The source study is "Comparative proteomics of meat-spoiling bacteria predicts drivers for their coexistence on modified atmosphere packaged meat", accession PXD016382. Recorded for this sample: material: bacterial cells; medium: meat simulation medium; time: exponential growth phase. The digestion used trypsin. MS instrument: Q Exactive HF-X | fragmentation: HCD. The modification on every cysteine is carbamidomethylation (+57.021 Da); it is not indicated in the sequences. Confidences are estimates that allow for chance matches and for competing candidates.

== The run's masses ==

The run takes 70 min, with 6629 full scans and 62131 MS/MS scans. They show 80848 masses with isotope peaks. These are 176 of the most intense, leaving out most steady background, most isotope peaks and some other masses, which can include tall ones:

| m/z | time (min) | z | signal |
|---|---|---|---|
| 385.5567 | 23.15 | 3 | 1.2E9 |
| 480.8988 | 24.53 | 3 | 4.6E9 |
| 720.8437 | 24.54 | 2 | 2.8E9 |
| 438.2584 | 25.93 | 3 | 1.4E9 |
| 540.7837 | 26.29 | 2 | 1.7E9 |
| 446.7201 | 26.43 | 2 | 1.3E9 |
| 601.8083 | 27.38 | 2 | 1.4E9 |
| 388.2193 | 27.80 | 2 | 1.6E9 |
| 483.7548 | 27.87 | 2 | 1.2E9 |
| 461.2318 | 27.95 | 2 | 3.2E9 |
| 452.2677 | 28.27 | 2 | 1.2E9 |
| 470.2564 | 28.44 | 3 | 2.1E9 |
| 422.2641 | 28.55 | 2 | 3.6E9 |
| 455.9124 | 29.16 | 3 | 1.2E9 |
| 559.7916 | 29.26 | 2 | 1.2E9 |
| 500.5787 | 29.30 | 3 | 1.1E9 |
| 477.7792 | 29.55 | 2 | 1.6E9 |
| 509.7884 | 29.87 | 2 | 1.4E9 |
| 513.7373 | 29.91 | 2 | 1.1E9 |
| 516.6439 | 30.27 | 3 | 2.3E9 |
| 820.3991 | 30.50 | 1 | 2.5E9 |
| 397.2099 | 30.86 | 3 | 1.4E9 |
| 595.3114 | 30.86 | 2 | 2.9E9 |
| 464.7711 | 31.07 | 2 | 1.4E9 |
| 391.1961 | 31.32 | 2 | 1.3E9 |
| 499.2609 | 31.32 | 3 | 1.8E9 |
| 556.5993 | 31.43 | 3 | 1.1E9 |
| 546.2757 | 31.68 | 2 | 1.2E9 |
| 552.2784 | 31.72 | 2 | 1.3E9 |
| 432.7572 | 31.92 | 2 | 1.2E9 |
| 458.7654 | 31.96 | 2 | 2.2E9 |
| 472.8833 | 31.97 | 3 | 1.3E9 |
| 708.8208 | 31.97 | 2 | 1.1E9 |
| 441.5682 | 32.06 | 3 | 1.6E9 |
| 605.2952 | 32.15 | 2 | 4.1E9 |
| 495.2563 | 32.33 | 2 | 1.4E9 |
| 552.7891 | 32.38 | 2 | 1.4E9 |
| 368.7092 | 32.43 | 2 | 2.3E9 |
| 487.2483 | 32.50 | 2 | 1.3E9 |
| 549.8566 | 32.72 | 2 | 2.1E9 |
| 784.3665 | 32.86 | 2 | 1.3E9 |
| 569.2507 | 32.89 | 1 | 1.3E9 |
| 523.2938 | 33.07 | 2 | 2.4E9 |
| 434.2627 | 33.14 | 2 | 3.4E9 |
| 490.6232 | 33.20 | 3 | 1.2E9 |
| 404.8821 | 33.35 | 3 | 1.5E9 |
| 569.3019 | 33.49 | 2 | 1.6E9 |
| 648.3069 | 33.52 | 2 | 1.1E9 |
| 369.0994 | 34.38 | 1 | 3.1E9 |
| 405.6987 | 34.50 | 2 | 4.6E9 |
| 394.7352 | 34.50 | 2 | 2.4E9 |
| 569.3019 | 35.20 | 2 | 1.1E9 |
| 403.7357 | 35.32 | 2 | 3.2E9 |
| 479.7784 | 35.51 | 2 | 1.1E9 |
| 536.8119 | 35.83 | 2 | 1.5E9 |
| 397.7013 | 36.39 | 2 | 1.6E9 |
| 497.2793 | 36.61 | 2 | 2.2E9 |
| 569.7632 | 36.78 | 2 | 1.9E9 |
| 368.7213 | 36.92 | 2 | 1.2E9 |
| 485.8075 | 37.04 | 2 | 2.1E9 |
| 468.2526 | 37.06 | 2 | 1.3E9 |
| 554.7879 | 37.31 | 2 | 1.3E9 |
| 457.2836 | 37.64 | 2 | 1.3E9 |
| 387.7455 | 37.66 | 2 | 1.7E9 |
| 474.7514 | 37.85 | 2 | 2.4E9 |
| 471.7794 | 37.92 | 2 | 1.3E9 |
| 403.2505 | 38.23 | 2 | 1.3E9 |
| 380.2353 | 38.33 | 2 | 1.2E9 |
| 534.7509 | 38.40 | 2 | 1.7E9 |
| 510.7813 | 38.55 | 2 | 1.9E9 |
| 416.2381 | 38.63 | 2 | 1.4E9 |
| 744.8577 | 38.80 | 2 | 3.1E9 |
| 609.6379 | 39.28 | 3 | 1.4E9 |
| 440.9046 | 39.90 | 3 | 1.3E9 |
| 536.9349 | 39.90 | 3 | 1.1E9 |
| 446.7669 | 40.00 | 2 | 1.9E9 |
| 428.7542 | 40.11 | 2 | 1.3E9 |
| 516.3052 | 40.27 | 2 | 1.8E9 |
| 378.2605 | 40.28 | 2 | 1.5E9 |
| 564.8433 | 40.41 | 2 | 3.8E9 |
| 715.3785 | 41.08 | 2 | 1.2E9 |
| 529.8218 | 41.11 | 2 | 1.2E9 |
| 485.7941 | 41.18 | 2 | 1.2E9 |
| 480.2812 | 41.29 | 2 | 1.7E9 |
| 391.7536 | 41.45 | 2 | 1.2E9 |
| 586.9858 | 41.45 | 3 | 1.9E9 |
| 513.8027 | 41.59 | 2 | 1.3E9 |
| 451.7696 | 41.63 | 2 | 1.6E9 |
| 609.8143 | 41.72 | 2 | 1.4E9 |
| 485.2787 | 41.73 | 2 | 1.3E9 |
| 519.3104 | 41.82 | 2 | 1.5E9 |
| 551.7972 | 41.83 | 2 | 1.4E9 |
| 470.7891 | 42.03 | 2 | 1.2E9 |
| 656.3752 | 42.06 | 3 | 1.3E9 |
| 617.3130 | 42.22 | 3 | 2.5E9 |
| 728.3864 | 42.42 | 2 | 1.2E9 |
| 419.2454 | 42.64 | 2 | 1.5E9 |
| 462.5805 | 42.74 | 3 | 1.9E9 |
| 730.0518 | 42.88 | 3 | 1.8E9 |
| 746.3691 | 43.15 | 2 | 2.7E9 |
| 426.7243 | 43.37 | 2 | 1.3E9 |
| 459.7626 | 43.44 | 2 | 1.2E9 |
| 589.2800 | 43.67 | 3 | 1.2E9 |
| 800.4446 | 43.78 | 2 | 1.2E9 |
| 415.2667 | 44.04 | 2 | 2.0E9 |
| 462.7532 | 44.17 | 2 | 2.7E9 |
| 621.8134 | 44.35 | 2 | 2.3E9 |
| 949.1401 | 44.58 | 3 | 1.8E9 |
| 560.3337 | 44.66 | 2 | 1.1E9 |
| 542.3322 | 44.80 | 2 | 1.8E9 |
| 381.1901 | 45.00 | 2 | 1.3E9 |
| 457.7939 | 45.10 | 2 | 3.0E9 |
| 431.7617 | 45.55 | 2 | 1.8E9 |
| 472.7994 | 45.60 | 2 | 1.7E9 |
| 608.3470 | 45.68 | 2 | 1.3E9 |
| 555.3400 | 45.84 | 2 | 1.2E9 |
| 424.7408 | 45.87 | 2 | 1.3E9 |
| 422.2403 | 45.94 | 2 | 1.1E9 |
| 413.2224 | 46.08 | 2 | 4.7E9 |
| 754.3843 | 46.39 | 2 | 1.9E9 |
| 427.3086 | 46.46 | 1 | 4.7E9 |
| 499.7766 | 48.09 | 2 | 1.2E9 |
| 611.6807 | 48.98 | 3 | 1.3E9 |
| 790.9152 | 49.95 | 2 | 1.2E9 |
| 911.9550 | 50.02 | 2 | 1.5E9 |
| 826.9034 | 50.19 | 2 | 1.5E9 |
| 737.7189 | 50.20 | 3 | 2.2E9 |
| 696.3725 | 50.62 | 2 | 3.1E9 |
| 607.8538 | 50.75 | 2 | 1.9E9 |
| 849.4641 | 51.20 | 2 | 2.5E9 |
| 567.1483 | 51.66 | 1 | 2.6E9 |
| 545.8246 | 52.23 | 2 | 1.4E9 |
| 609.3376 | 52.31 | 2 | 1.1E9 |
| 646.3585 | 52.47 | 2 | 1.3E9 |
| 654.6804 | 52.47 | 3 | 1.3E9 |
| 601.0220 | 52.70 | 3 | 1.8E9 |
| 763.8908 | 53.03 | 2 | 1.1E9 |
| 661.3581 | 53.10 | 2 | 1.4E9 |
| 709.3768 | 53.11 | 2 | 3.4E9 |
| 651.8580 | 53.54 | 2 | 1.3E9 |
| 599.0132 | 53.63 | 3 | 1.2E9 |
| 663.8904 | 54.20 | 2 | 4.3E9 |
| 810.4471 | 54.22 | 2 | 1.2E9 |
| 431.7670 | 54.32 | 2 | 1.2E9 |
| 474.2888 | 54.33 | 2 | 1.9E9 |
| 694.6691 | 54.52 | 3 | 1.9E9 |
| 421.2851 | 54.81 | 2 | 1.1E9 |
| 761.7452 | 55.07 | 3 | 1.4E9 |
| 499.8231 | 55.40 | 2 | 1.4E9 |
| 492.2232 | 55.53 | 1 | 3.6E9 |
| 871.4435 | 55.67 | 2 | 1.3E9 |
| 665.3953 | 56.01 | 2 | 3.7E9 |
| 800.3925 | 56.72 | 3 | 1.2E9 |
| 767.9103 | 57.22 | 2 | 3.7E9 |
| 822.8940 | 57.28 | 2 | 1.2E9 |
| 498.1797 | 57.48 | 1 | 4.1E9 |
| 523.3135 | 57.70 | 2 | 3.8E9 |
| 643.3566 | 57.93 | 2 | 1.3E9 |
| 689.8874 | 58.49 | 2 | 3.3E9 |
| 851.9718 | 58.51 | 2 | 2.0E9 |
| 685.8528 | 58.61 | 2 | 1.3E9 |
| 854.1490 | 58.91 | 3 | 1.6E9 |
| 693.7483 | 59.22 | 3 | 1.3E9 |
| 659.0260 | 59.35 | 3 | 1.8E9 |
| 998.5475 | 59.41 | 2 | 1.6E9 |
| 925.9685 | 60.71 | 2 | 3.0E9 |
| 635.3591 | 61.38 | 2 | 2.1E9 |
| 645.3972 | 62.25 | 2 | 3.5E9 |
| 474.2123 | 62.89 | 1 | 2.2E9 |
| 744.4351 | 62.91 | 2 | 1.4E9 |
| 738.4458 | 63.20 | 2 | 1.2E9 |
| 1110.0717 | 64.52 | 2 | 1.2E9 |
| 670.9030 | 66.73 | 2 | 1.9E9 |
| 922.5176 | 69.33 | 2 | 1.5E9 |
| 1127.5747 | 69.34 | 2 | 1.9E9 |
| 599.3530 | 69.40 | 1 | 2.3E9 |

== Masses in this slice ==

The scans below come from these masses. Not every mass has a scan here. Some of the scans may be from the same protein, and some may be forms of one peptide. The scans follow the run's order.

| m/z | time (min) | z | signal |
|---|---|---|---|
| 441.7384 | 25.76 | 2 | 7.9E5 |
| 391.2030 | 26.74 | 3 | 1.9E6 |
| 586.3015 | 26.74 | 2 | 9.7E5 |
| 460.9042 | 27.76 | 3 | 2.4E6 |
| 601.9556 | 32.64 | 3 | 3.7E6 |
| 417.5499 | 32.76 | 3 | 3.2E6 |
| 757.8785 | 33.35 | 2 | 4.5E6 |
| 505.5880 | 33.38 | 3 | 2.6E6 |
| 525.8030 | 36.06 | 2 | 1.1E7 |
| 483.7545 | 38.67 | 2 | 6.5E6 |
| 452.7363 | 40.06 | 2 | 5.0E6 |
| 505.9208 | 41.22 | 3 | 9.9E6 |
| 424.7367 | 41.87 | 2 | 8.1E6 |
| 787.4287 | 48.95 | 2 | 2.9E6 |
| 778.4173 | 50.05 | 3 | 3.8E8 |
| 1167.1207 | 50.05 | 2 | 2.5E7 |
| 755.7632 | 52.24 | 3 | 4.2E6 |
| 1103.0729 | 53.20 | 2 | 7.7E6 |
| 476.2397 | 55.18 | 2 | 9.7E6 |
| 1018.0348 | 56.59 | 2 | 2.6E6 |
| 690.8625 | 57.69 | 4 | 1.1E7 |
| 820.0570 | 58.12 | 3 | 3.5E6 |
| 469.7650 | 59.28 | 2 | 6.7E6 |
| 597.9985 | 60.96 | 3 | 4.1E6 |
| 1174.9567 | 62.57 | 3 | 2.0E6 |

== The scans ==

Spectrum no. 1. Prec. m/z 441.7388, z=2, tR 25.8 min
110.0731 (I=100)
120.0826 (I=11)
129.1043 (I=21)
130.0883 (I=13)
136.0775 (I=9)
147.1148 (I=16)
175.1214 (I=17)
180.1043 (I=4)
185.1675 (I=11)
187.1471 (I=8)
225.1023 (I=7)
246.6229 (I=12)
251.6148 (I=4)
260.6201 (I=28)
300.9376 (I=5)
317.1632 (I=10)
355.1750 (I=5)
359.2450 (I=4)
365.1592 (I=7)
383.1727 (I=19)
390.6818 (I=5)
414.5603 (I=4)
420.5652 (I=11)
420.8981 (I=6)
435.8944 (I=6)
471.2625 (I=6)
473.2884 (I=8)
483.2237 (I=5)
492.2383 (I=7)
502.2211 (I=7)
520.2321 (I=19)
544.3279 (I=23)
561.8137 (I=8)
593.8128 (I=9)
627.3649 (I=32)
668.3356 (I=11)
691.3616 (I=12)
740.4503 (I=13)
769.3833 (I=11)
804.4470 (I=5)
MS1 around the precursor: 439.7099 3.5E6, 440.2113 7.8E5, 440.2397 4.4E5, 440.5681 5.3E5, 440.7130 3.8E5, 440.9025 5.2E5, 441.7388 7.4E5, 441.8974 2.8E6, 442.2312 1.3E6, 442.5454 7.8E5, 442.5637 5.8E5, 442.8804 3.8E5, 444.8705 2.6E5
Peak labels:
y1	147.11
y1-17	130.09
y6	769.38
y5	668.34
immonium Y	136.08
a2	187.15
Sequences that fit: {"ITYQETK": "70%", "something unlisted": "30%"}
Source protein: DNA-directed RNA polymerase subunit epsilon (rpoY, A0AAW9KDR6), if the peptide is right

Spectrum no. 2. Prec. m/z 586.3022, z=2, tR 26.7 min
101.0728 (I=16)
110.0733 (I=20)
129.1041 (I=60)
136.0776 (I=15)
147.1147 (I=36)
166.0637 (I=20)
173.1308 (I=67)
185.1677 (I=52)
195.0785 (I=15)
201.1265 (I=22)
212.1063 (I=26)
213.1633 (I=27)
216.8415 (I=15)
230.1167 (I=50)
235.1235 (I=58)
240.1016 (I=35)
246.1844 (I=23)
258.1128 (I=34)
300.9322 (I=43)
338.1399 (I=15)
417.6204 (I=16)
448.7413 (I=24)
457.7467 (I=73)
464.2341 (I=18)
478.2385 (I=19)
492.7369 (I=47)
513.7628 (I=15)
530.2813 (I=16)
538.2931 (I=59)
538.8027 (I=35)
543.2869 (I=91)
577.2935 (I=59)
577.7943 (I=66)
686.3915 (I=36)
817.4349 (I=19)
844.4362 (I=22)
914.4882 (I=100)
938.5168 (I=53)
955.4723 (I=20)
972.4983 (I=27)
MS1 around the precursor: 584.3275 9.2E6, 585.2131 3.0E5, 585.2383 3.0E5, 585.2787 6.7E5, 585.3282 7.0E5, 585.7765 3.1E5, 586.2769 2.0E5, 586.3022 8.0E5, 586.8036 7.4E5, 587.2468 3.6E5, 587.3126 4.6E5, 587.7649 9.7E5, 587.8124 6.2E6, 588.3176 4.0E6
Peak labels:
y8	914.49
y8^2+	457.75
prec-18^2+ isotope	577.79
y1-18	129.10
prec-18^2+	577.29
a2	230.12
y6	686.39
y1	147.11
b2-18	240.10
b2	258.11
y8-18^2+	448.74
immonium H	110.07
y7	817.43
a1	101.07
b3-17	338.14
Sequences that fit: {"QEPMTSHTLK": "90%"}
Source protein: DUF4064 domain-containing protein (RAK27_02150, A0AAW9JSC1)

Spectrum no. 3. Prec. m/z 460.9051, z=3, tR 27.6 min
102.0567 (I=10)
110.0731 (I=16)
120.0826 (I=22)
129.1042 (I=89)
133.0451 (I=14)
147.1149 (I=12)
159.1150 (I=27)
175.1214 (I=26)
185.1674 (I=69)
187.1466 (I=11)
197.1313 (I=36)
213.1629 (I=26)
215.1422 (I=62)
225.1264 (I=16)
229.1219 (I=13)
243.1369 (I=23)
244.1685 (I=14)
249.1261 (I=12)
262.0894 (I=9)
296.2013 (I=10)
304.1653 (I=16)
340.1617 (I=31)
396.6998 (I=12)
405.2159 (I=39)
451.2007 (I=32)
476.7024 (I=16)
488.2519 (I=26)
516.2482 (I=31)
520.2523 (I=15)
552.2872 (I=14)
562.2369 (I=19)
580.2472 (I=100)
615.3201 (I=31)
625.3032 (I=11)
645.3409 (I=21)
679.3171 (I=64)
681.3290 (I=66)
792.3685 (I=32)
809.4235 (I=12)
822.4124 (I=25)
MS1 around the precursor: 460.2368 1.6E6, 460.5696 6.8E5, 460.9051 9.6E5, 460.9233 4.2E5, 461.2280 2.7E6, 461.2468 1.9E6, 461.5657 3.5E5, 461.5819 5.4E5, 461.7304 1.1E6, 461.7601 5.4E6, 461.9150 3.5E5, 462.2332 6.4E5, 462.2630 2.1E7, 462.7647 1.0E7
Peak labels:
a2	185.17
y6	792.37
b2	213.16
immonium H	110.07
y7^2+	476.70
y1	147.11
Sequences that fit: {"IVITCPNCHHK isolated at M+2": "50%", "something unlisted": "50%"}
Source protein: Zn-finger containing protein (RAK27_10510, A0AAW9JZP6), if the peptide is right

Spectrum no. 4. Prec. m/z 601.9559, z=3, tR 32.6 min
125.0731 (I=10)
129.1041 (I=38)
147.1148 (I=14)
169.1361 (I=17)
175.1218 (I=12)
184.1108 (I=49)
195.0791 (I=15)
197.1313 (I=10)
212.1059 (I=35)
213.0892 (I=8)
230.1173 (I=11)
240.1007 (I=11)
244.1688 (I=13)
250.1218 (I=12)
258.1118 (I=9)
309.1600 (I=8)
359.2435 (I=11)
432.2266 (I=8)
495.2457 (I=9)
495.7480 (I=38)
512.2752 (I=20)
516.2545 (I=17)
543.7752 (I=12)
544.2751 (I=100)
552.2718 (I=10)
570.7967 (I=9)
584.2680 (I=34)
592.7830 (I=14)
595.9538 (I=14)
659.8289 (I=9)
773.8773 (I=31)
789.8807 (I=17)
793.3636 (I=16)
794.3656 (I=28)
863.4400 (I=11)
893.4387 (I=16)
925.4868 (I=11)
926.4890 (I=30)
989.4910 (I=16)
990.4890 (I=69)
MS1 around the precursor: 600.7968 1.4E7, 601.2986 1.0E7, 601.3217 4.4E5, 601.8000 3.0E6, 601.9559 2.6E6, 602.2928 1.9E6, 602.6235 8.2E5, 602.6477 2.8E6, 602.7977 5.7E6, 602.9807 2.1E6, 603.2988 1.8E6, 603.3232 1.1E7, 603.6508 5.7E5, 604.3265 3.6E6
Relative to scan 2, this peptide measures about 632.26 Da heavier. Recurring here: scan 2's b2 and y1. Moved by the same mass, divided by the ion's charge: that scan's y8^2+ to 773.88 (y13^2+ here).
Peak labels:
y13^2+	773.88
prec-18^3+	595.95
y1	147.11
b2-18	240.10
a2	230.12
b2	258.11
y11^2+	659.83
Sequences that fit: {"QEPMTSHTLKEDMEK": "60%", "something unlisted": "40%"}
Source protein: DUF4064 domain-containing protein (RAK27_02150, A0AAW9JSC1), if the peptide is right

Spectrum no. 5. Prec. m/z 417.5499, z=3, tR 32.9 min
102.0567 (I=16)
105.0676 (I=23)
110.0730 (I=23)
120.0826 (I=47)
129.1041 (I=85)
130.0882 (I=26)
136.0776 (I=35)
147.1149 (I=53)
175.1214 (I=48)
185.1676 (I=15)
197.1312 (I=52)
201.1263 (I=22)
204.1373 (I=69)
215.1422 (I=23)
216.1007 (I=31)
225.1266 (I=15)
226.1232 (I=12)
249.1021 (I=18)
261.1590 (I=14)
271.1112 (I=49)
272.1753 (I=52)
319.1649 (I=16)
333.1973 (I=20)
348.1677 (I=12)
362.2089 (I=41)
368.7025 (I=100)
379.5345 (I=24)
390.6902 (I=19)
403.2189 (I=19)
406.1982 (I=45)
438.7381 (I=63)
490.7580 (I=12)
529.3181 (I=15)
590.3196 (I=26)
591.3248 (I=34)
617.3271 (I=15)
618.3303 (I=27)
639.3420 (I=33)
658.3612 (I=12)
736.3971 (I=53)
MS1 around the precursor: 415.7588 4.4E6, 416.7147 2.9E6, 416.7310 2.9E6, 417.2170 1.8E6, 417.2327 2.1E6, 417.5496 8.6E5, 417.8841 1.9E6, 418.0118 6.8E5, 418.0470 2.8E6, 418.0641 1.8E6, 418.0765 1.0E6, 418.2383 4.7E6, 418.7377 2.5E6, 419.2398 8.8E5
Peak labels:
y7^2+	438.74
y2	272.18
y1	175.12
immonium F	120.08
immonium Y	136.08
y9^3+	379.53
y6^2+	403.22
immonium E	102.06
y4	529.32
y5	658.36
Sequences that fit: {"NPYAFEKEPR": "99%"}
Source protein: tRNA-dihydrouridine synthase (RAK27_12265, A0AAW9JUZ8)

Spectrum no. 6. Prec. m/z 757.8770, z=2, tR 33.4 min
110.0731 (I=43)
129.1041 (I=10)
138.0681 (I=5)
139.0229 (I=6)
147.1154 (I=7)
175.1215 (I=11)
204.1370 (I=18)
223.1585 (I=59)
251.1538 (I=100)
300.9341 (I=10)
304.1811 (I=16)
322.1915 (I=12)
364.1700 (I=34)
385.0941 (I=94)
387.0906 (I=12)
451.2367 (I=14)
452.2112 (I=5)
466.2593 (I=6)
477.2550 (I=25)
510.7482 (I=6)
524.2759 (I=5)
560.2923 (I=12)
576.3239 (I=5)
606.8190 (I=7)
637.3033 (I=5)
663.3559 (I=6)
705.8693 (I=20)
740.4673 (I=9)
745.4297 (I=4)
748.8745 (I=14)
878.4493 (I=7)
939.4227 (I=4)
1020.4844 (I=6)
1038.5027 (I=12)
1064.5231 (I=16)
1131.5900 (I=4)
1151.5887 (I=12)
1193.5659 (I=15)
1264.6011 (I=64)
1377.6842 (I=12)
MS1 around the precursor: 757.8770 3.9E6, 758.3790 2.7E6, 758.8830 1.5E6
Peak labels:
b2	251.15
y12	1264.60
a2	223.16
immonium H	110.07
y3	364.17
y4	477.26
y2	204.14
b3-18	304.18
y10	1064.52
y11	1193.57
prec-18^2+	748.87
b4	451.24
b11	1151.59
b10	1038.50
y13	1377.68
b3	322.19
y1-18	129.10
y8	878.45
y1	147.12
b10-18	1020.48
y6	663.36
b10-18^2+	510.75
b6	637.30
y5	576.32
b9	939.42
Sequences that fit: {"HLAEGENTSVLCGK": "99%"}
Source protein: Beta-ketoacyl-[acyl-carrier-protein] synthase III (fabH, A0AAW9JUG5)

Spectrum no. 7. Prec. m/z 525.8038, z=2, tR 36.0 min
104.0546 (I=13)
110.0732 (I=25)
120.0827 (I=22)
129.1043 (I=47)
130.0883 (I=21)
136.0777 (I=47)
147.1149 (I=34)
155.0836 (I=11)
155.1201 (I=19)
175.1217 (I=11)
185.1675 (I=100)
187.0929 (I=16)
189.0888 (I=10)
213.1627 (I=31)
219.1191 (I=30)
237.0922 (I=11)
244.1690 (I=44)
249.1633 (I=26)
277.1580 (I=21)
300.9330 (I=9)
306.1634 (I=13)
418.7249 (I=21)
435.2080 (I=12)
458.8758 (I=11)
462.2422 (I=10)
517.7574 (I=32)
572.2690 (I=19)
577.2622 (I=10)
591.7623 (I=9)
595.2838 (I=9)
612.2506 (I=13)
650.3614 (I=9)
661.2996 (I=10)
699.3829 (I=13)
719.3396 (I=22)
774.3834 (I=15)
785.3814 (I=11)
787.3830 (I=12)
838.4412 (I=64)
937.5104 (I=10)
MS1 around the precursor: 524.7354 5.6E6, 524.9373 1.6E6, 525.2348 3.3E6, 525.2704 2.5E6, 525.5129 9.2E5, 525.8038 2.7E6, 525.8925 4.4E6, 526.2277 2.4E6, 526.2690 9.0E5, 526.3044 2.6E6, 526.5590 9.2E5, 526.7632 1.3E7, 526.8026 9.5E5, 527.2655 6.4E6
Peak labels:
a2	185.17
y8	838.44
immonium Y	136.08
y1-18	129.10
y2	244.17
y1	147.11
b2	213.16
y1-17	130.09
internal ST	189.09
y9	937.51
y6	650.36
Sequences that fit: {"IVSTGSYVPK": "99%"}
Source protein: Beta-ketoacyl-[acyl-carrier-protein] synthase III (fabH, A0AAW9JUG5)

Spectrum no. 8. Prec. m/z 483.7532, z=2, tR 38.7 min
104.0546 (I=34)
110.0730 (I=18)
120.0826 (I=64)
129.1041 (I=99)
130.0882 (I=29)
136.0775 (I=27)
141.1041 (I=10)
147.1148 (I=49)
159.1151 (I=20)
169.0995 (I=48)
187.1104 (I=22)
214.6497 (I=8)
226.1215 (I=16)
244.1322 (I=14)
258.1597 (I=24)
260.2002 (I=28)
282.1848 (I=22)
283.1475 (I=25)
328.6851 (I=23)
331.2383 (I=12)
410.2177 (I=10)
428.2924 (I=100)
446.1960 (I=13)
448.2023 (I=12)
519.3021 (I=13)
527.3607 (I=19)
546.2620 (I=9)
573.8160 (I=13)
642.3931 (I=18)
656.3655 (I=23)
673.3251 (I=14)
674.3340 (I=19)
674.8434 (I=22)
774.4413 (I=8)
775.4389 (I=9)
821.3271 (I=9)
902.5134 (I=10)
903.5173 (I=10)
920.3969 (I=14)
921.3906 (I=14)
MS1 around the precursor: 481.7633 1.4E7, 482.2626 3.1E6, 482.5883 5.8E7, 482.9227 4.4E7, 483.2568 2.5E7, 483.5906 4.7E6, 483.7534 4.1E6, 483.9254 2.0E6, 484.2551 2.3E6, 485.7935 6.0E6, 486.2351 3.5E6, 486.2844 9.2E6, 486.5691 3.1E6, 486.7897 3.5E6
Peak labels:
y1-18	129.10
immonium F	120.08
y1	147.11
immonium M	104.05
y1-17	130.09
immonium Y	136.08
a2	283.15
y5^2+	328.69
y5	656.37
immonium H	110.07
y4	519.30
b3	448.20
y6^2+	410.22
Sequences that fit: {"FYHLQMK": "98%"}
Source protein: Zn-finger containing protein (RAK27_10510, A0AAW9JZP6)
Further peaks fit a co-eluting peptide: VSDKDGAMDVPAIK (3+), giving b2 187.11, y2 260.20, y3 331.24, y4 428.29, y5 527.36, y6 642.39, b7 673.33

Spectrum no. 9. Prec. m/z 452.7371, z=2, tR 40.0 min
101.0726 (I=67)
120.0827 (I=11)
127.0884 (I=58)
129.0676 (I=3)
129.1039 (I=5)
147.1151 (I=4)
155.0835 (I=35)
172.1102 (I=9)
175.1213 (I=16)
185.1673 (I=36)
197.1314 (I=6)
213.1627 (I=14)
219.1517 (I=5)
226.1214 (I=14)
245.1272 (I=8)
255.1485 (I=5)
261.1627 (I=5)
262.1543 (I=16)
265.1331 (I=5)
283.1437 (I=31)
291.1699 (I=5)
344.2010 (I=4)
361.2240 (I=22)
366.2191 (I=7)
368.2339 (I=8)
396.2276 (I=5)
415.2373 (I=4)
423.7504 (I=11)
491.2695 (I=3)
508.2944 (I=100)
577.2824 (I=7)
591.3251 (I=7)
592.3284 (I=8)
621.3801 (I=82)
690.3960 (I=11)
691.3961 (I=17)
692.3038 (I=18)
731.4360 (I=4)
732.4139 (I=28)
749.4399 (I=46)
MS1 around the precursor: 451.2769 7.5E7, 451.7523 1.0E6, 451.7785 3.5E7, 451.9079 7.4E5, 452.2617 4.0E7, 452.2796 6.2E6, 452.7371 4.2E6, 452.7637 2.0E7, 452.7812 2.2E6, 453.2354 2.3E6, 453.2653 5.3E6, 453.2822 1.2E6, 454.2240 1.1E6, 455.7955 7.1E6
Peak labels:
a2	185.17
y5	692.30
y1	175.12
b2	213.16
y4	577.28
Sequences that fit: {"VIDWTDR": "90%"}
Source protein: Beta-ketoacyl-[acyl-carrier-protein] synthase III (fabH, A0AAW9JUG5)

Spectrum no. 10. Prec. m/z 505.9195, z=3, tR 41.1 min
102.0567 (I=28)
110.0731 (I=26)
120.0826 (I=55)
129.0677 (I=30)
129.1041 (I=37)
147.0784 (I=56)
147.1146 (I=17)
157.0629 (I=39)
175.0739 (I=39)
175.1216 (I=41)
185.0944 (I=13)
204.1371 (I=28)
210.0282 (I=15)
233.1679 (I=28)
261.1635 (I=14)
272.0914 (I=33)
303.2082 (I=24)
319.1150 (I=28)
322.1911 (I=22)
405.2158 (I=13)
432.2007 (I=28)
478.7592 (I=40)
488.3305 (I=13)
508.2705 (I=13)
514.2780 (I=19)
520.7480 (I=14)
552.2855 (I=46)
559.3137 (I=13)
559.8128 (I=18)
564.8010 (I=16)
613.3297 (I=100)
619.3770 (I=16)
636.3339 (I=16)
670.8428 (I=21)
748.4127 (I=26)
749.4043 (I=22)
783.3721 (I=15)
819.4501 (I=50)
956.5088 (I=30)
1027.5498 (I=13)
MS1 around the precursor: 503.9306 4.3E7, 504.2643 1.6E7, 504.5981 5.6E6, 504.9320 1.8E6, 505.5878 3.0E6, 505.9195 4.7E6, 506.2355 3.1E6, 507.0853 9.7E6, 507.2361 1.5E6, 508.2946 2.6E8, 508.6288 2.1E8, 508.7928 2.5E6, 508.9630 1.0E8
Peak labels:
y11^2+	613.33
a2	147.08
y7	819.45
y1	175.12
y8^2+	478.76
b2	175.07
b2-18	157.06
b3-18	272.09
y8	956.51
immonium E	102.06
immonium H	110.07
y6	748.41
y12^2+	670.84
y9^2+	514.28
y10^2+	564.80
y9	1027.55
y4	488.33
Sequences that fit: {"SSDPTAHAEMSLIR isolated at M+1": "90%"}
Source protein: Nucleoside deaminase (RAK27_11455, A0AAW9JUK0)

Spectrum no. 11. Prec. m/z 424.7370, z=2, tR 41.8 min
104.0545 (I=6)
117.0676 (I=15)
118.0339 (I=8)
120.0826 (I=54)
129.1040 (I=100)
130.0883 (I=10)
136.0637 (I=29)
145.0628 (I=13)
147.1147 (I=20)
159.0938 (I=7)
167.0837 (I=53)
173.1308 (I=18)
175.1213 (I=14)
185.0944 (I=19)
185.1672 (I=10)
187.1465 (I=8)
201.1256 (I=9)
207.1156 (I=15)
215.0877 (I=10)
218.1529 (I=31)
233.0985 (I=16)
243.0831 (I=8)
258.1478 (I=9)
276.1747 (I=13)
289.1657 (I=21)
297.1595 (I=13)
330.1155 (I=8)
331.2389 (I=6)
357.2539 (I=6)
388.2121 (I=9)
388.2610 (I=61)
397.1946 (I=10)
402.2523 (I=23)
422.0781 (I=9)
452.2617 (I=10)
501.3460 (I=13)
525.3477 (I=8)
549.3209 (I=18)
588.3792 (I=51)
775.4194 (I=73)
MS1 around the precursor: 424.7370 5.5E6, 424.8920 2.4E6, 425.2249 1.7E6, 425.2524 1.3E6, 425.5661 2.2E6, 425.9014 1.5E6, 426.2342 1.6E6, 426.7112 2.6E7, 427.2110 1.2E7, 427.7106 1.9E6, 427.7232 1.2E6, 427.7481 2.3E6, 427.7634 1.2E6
Peak labels:
y1-18	129.10
y4	388.26
y6	588.38
y2	218.15
y1	147.11
a2	233.10
y5	501.35
y1-17	130.09
internal SLG	258.15
y2-17	201.13
b3-18	330.12
b2-18	243.08
immonium M	104.05
y3	331.24
Sequences that fit: {"EMSLGLAK": "99%"}
Source protein: tRNA-dihydrouridine synthase (RAK27_12265, A0AAW9JUZ8)

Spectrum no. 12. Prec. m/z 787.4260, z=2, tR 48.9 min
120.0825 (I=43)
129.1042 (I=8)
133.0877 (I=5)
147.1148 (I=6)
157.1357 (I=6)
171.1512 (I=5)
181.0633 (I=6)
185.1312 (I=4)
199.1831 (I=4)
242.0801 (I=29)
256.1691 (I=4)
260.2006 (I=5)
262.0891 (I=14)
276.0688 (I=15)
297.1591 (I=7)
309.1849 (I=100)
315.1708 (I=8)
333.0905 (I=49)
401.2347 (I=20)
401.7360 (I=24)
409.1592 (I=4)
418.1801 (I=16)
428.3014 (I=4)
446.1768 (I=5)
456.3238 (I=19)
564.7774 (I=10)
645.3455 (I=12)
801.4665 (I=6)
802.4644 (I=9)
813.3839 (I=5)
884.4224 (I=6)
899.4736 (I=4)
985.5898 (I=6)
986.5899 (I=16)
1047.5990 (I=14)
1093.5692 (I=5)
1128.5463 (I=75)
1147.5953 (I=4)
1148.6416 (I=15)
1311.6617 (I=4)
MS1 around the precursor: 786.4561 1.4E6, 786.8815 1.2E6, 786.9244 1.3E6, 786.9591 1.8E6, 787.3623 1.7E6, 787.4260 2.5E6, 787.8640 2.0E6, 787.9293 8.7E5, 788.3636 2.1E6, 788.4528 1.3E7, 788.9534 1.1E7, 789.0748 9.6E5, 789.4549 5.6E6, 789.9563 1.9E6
Peak labels: no ion series assigned
Sequences that fit: none found

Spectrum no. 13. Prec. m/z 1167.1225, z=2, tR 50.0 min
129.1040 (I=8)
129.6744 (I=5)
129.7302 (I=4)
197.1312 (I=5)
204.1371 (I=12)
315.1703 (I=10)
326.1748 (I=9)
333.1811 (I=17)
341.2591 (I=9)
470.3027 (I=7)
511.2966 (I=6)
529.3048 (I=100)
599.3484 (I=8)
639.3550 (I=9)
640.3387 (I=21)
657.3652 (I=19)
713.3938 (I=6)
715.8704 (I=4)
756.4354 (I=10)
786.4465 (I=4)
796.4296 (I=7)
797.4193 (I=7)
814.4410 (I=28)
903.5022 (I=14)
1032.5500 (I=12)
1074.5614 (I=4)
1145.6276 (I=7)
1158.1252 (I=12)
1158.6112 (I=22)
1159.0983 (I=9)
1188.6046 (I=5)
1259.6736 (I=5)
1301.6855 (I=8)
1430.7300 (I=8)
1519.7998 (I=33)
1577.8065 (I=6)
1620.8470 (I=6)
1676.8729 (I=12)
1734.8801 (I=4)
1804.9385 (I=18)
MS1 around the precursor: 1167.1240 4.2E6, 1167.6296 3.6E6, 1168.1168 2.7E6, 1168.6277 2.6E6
Peak labels:
y5	529.30
y13	1519.80
b7	814.44
prec-17^2+	1158.61
y6-17	640.34
y6	657.37
b15	1804.94
y3	333.18
y8	903.50
y9	1032.55
b14	1676.87
y2	204.14
y7	756.44
y3-18	315.17
internal PVE	326.17
y6-18	639.36
b3	341.26
b11	1301.69
b5	599.35
y1-18	129.10
b12	1430.73
b7-17	797.42
b7-18	796.43
b4	470.30
y10	1145.63
b6	713.39
b13	1577.81
y5-18	511.30
y14	1620.85
b10	1188.60
y11	1259.67
internal PV	197.13
b9	1074.56
y15	1734.88
b12^2+	715.87
a7	786.45
Sequences that fit: {"KLVEENTPYNIEFVQPVEGK": "99%"}
Source protein: DNA-directed RNA polymerase subunit epsilon (rpoY, A0AAW9KDR6)

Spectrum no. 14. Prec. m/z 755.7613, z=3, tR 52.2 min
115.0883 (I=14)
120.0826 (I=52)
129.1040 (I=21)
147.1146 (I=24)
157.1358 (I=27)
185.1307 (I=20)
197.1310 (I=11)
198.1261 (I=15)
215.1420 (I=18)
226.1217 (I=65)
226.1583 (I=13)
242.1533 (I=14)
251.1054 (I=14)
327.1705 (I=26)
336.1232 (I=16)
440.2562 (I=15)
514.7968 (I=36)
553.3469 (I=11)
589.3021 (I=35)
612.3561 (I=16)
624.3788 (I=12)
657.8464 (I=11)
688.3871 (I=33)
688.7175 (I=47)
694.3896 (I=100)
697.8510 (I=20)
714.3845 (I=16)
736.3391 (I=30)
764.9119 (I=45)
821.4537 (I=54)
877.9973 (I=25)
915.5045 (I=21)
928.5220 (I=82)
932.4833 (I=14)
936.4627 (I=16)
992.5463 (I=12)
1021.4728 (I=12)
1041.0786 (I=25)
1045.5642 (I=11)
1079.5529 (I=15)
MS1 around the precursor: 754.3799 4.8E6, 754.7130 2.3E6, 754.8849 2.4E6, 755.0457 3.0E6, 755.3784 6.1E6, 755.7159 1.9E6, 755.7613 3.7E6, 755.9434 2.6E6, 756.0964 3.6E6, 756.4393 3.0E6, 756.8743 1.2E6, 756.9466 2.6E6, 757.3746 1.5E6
Peak labels:
y19^3+	694.39
y17^2+	928.52
y15^2+	821.45
y14^2+	764.91
y9^2+	514.80
a2	157.14
internal PQT	327.17
y16^2+	878.00
y19^2+	1041.08
y1	147.11
y8	915.50
y1-18	129.10
b2	185.13
y13^2+	714.38
internal PQTL	440.26
b6	624.38
y18^2+	992.55
y12^2+	657.85
Sequences that fit: {"IAPQTLITINGDIPDRETGLK": "99%"}
Source protein: tRNA-dihydrouridine synthase (RAK27_12265, A0AAW9JUZ8)

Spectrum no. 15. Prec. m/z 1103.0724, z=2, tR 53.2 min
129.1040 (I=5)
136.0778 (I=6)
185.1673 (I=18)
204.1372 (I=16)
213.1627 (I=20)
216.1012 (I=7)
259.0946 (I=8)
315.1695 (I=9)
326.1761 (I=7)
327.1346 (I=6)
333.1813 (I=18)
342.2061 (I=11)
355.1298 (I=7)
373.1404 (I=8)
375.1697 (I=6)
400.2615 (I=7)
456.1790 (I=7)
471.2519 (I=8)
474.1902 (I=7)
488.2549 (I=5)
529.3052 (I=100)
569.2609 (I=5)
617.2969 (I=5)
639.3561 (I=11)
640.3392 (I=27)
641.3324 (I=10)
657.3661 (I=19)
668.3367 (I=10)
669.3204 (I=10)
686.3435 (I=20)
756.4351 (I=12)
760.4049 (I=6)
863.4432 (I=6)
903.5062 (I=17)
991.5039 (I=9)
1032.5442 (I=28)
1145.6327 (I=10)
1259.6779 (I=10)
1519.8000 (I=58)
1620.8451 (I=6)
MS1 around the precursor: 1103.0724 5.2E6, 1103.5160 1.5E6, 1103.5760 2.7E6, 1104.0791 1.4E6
Relative to scan 13, the neutral mass is about 128.10 Da lighter. The peaks in common include that scan's y6, y7, y8, y9, y10, y11, y13 and y14. Moved by the same mass: scan 13's b3 to 213.16 (b2 here), b4 to 342.21 (b3 here), b5 to 471.25 (b4 here), b7 to 686.34 (b6 here).
Peak labels:
y5	529.31
y13	1519.80
y9	1032.54
y6-17	640.34
b6	686.34
b2	213.16
y6	657.37
y3	333.18
a2	185.17
y8	903.51
y2	204.14
y7	756.44
b3	342.21
y6-18	639.36
b6-17	669.32
y11	1259.68
b6-18	668.34
y10	1145.63
y3-18	315.17
internal EE	259.09
b4	471.25
internal EEN	373.14
internal EENT	474.19
internal NT	216.10
internal EEN-18	355.13
internal PVE	326.18
y13^2+	760.40
y14	1620.85
internal PYN	375.17
immonium Y	136.08
y1-18	129.10
internal PYNI	488.25
internal PYNIE	617.30
Sequences that fit: {"LVEENTPYNIEFVQPVEGK": "99%"}
Source protein: DNA-directed RNA polymerase subunit epsilon (rpoY, A0AAW9KDR6)

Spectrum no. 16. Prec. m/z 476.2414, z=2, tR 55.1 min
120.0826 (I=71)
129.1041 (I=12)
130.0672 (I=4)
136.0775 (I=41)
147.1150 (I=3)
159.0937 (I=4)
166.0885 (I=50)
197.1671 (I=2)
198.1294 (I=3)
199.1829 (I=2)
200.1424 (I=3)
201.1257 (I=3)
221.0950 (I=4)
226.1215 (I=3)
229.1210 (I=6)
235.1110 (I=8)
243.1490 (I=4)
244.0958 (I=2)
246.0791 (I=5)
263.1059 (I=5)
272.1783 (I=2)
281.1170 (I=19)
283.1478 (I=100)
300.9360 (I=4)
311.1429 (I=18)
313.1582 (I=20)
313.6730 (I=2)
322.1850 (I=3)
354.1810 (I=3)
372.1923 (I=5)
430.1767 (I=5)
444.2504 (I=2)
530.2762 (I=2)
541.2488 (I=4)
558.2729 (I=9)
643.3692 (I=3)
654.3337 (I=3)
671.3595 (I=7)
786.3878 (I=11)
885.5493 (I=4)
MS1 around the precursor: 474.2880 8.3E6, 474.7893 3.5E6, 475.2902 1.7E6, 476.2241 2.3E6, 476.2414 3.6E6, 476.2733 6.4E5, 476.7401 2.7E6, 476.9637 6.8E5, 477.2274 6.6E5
Peak labels:
immonium F	120.08
y1	166.09
y2	281.12
b6	786.39
b4	558.27
b5	671.36
internal LD	229.12
y2-18	263.11
internal NEW	430.18
b3	372.19
b2	243.15
immonium W	159.09
b4-17	541.25
b2-17	226.12
b5-17	654.33
b3-18	354.18
internal LD-28	201.13
internal NE	244.10
a4	530.28
Sequences that fit: {"KNEWLDF": "99%"}
Source protein: DUF4064 domain-containing protein (RAK27_02150, A0AAW9JSC1)

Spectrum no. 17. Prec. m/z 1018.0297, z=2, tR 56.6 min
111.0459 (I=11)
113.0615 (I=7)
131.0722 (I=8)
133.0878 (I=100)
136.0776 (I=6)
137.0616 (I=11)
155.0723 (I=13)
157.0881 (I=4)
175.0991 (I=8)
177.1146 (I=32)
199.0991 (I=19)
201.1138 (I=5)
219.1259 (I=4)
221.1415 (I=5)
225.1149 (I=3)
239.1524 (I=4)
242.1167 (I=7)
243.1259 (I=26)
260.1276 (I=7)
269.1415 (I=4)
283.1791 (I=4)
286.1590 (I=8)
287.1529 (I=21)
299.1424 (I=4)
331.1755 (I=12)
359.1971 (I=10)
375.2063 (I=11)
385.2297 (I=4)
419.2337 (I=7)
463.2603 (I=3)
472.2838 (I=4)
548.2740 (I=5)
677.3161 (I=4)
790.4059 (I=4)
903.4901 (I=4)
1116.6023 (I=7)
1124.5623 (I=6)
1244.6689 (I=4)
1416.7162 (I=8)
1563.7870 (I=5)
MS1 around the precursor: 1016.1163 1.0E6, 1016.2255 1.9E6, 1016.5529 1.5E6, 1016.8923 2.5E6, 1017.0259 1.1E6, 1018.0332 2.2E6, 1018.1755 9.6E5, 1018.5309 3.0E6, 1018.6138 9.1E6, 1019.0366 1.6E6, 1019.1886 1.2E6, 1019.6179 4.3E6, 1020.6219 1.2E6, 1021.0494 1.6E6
Peak labels:
b4	359.20
y15	1416.72
b3	260.13
b3-18	242.12
y11	1116.60
y16	1563.79
y5	548.27
y13	1244.67
b5	472.28
y6	677.32
y8	903.49
y7	790.41
Sequences that fit: {"STAVLFGDGAGGVLLEANSEK": "90%"}
Source protein: Beta-ketoacyl-[acyl-carrier-protein] synthase III (fabH, A0AAW9JUG5)

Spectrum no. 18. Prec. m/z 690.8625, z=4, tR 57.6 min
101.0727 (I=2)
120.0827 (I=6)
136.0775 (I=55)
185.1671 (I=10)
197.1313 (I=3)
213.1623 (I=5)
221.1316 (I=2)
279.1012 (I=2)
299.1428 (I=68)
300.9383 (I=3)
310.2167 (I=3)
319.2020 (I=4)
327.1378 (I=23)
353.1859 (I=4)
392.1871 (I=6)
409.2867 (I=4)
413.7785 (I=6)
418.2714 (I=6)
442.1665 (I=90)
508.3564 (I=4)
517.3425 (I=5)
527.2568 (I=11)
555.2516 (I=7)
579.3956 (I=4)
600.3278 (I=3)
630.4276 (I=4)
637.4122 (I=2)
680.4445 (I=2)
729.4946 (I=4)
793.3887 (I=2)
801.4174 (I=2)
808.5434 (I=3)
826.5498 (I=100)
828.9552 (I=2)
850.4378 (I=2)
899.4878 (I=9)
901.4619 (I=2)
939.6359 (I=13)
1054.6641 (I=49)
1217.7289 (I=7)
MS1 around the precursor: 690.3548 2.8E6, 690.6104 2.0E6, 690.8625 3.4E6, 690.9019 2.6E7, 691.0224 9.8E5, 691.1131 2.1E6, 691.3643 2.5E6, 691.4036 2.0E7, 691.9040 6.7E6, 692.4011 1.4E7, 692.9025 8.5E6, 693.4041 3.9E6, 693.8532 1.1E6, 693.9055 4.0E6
Peak labels: no ion series assigned
Sequences that fit: unassigned

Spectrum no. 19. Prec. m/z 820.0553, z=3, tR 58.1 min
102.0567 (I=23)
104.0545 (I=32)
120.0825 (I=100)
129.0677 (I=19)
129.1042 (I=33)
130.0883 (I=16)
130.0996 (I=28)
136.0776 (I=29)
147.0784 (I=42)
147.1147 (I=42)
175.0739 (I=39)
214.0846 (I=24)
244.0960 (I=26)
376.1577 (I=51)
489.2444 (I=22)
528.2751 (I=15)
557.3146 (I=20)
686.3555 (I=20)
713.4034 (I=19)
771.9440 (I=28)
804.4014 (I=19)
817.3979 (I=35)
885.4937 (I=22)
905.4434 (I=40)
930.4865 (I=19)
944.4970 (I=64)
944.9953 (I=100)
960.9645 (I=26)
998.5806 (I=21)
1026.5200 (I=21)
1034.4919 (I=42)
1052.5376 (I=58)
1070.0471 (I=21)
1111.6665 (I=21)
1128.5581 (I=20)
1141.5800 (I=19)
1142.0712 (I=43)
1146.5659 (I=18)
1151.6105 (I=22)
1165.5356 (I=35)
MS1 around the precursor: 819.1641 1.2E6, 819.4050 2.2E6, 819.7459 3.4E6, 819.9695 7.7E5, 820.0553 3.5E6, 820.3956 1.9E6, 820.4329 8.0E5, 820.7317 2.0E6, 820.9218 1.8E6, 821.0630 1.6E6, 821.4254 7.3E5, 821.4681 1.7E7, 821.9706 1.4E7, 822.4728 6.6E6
Peak labels:
immonium F	120.08
y1	147.11
y8	1034.49
y7	905.44
b7	817.40
y9	1165.54
y1-18	129.10
immonium M	104.05
immonium E	102.06
b10-18	1128.56
b6	686.36
b5	557.31
y6	804.40
b8	930.49
b10	1146.57
y1-17	130.09
Sequences that fit: {"KQVSNEMLESFMETNDEWIK": "99%"}
Source protein: Beta-ketoacyl-[acyl-carrier-protein] synthase III (fabH, A0AAW9JUG5)

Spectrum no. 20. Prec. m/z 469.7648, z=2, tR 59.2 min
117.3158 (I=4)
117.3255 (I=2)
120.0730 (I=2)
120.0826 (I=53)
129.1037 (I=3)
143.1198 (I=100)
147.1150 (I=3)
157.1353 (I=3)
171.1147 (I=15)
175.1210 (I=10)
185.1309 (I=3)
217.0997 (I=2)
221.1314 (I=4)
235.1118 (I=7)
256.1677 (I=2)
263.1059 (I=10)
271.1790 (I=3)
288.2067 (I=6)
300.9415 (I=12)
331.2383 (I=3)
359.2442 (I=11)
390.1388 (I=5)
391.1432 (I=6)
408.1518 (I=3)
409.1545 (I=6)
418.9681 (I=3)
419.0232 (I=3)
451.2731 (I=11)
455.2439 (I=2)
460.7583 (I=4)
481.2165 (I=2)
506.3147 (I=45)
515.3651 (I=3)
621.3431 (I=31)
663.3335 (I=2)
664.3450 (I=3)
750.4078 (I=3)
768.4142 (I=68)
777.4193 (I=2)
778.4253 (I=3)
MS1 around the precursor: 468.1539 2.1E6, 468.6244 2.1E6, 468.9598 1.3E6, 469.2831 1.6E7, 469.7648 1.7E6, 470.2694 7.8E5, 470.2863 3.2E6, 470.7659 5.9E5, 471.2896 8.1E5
Peak labels:
a2	143.12
y6	768.41
immonium F	120.08
y4	506.31
y5	621.34
b2	171.11
y3	359.24
internal FD	263.11
y1	175.12
internal FD-28	235.11
y2	288.21
prec-18^2+	460.76
internal AI-28	157.14
internal AI	185.13
y2-17	271.18
y6-18	750.41
internal FDFA	481.22
Sequences that fit: {"GIFDFAIR": "99%"}
Source protein: Beta-ketoacyl-[acyl-carrier-protein] synthase III (fabH, A0AAW9JUG5)

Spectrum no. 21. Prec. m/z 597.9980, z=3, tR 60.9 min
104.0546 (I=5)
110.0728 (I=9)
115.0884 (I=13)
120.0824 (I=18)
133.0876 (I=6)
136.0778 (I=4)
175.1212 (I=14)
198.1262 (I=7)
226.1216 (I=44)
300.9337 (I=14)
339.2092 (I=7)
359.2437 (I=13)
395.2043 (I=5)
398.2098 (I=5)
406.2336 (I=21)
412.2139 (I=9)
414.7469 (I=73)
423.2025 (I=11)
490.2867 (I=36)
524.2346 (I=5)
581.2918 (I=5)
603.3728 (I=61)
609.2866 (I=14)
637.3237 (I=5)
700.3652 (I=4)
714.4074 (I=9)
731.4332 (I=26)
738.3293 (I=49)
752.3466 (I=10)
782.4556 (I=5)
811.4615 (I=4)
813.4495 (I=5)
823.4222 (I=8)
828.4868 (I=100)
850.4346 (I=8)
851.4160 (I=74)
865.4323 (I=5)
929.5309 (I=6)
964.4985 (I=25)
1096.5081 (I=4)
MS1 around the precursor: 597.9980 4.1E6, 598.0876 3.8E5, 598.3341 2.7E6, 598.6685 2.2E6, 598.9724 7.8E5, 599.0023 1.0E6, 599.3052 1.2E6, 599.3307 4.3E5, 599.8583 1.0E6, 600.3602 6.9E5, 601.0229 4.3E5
Peak labels:
y7	828.49
b7	851.42
y7^2+	414.75
y5	603.37
b6	738.33
internal PQ	226.12
y4	490.29
y6	731.43
b8	964.50
y7-17^2+	406.23
y1	175.12
b5	609.29
y3	359.24
b4	423.20
immonium H	110.07
y6-17	714.41
a7	823.42
internal PQ-28	198.13
internal IPQ	339.21
a5	581.29
internal AHWE	524.23
immonium M	104.05
y7-17	811.46
Sequences that fit: {"VDAHWEIIPQIMAIR": "99%"}
Source protein: tRNA-dihydrouridine synthase (RAK27_12265, A0AAW9JUZ8)

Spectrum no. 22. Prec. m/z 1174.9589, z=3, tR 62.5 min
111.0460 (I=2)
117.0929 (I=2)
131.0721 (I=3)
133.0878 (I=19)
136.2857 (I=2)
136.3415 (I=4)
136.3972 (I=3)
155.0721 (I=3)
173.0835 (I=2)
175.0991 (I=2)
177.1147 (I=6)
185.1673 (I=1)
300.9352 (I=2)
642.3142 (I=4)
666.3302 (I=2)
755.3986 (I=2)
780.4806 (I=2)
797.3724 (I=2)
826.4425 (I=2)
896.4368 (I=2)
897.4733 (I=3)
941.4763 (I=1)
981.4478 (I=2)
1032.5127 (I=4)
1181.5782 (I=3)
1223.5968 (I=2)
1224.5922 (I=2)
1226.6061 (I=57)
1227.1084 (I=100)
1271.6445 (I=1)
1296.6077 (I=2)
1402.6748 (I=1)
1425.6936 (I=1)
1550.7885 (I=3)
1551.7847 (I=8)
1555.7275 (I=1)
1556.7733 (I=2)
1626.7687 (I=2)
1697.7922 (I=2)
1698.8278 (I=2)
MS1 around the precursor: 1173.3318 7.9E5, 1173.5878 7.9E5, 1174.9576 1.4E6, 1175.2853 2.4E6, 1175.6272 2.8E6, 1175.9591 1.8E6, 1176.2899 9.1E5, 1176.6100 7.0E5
Peak labels: no ion series assigned
Sequences that fit: no reliable match

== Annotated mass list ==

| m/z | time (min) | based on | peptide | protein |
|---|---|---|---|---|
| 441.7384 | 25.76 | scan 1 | ITYQETK (uncertain) | rpoY, if the peptide is right |
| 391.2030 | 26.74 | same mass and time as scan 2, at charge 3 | QEPMTSHTLK | DUF4064 domain-containing protein (A0AAW9JSC1) |
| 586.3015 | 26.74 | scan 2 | QEPMTSHTLK | DUF4064 domain-containing protein (A0AAW9JSC1) |
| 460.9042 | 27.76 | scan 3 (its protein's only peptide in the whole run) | IVITCPNCHHK isolated at M+2 (uncertain) | Zn-finger containing protein (A0AAW9JZP6), if the peptide is right (rests on one peptide) |
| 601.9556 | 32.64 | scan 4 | QEPMTSHTLKEDMEK (uncertain) | DUF4064 domain-containing protein (A0AAW9JSC1), if the peptide is right |
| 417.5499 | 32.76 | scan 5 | NPYAFEKEPR | tRNA-dihydrouridine synthase (A0AAW9JUZ8) |
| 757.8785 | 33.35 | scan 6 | HLAEGENTSVLCGK | fabH |
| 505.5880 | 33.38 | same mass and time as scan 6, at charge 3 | HLAEGENTSVLCGK | fabH |
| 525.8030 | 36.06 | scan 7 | IVSTGSYVPK | fabH |
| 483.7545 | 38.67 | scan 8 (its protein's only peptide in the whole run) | FYHLQMK | Zn-finger containing protein (A0AAW9JZP6) (rests on one peptide) |
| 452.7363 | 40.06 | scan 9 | VIDWTDR | fabH |
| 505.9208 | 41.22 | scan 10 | SSDPTAHAEMSLIR isolated at M+1 | Nucleoside deaminase (A0AAW9JUK0) |
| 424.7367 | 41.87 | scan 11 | EMSLGLAK | tRNA-dihydrouridine synthase (A0AAW9JUZ8) |
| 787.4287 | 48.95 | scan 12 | not assigned | - |
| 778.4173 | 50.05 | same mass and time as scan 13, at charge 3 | KLVEENTPYNIEFVQPVEGK | rpoY |
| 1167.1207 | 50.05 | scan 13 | KLVEENTPYNIEFVQPVEGK | rpoY |
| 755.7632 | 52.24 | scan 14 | IAPQTLITINGDIPDRETGLK | tRNA-dihydrouridine synthase (A0AAW9JUZ8) |
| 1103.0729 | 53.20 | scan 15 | LVEENTPYNIEFVQPVEGK | rpoY |
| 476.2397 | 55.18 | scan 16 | KNEWLDF | DUF4064 domain-containing protein (A0AAW9JSC1) |
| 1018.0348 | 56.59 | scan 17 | STAVLFGDGAGGVLLEANSEK | fabH |
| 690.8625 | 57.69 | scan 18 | not assigned | - |
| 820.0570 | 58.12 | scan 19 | KQVSNEMLESFMETNDEWIK | fabH |
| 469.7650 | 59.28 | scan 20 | GIFDFAIR | fabH |
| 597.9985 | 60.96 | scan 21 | VDAHWEIIPQIMAIR | tRNA-dihydrouridine synthase (A0AAW9JUZ8) |
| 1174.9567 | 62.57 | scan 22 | not assigned | - |

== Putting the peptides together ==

- Scans 2 and 16: 2 peptides of DUF4064 domain-containing protein (RAK27_02150, A0AAW9JSC1). These scans cover residues 132-141 and 165-171 of its 171 residues. Scan 4 may belong here too.
- Scans 5, 11, 14 and 21: 4 peptides of tRNA-dihydrouridine synthase (RAK27_12265, A0AAW9JUZ8). These scans cover residues 86-93, 182-196, 199-219 and 238-247 of its 327 residues.
- Scans 6, 7, 9, 17, 19 and 20: 6 peptides of Beta-ketoacyl-[acyl-carrier-protein] synthase III (fabH, A0AAW9JUG5). These scans cover residues 5-34, 43-56, 144-171 and 217-224 of its 325 residues.
- Scans 13 and 15: 2 peptides of DNA-directed RNA polymerase subunit epsilon (rpoY, A0AAW9KDR6). These scans cover residues 35-54 of its 70 residues. Scan 1 may belong here too.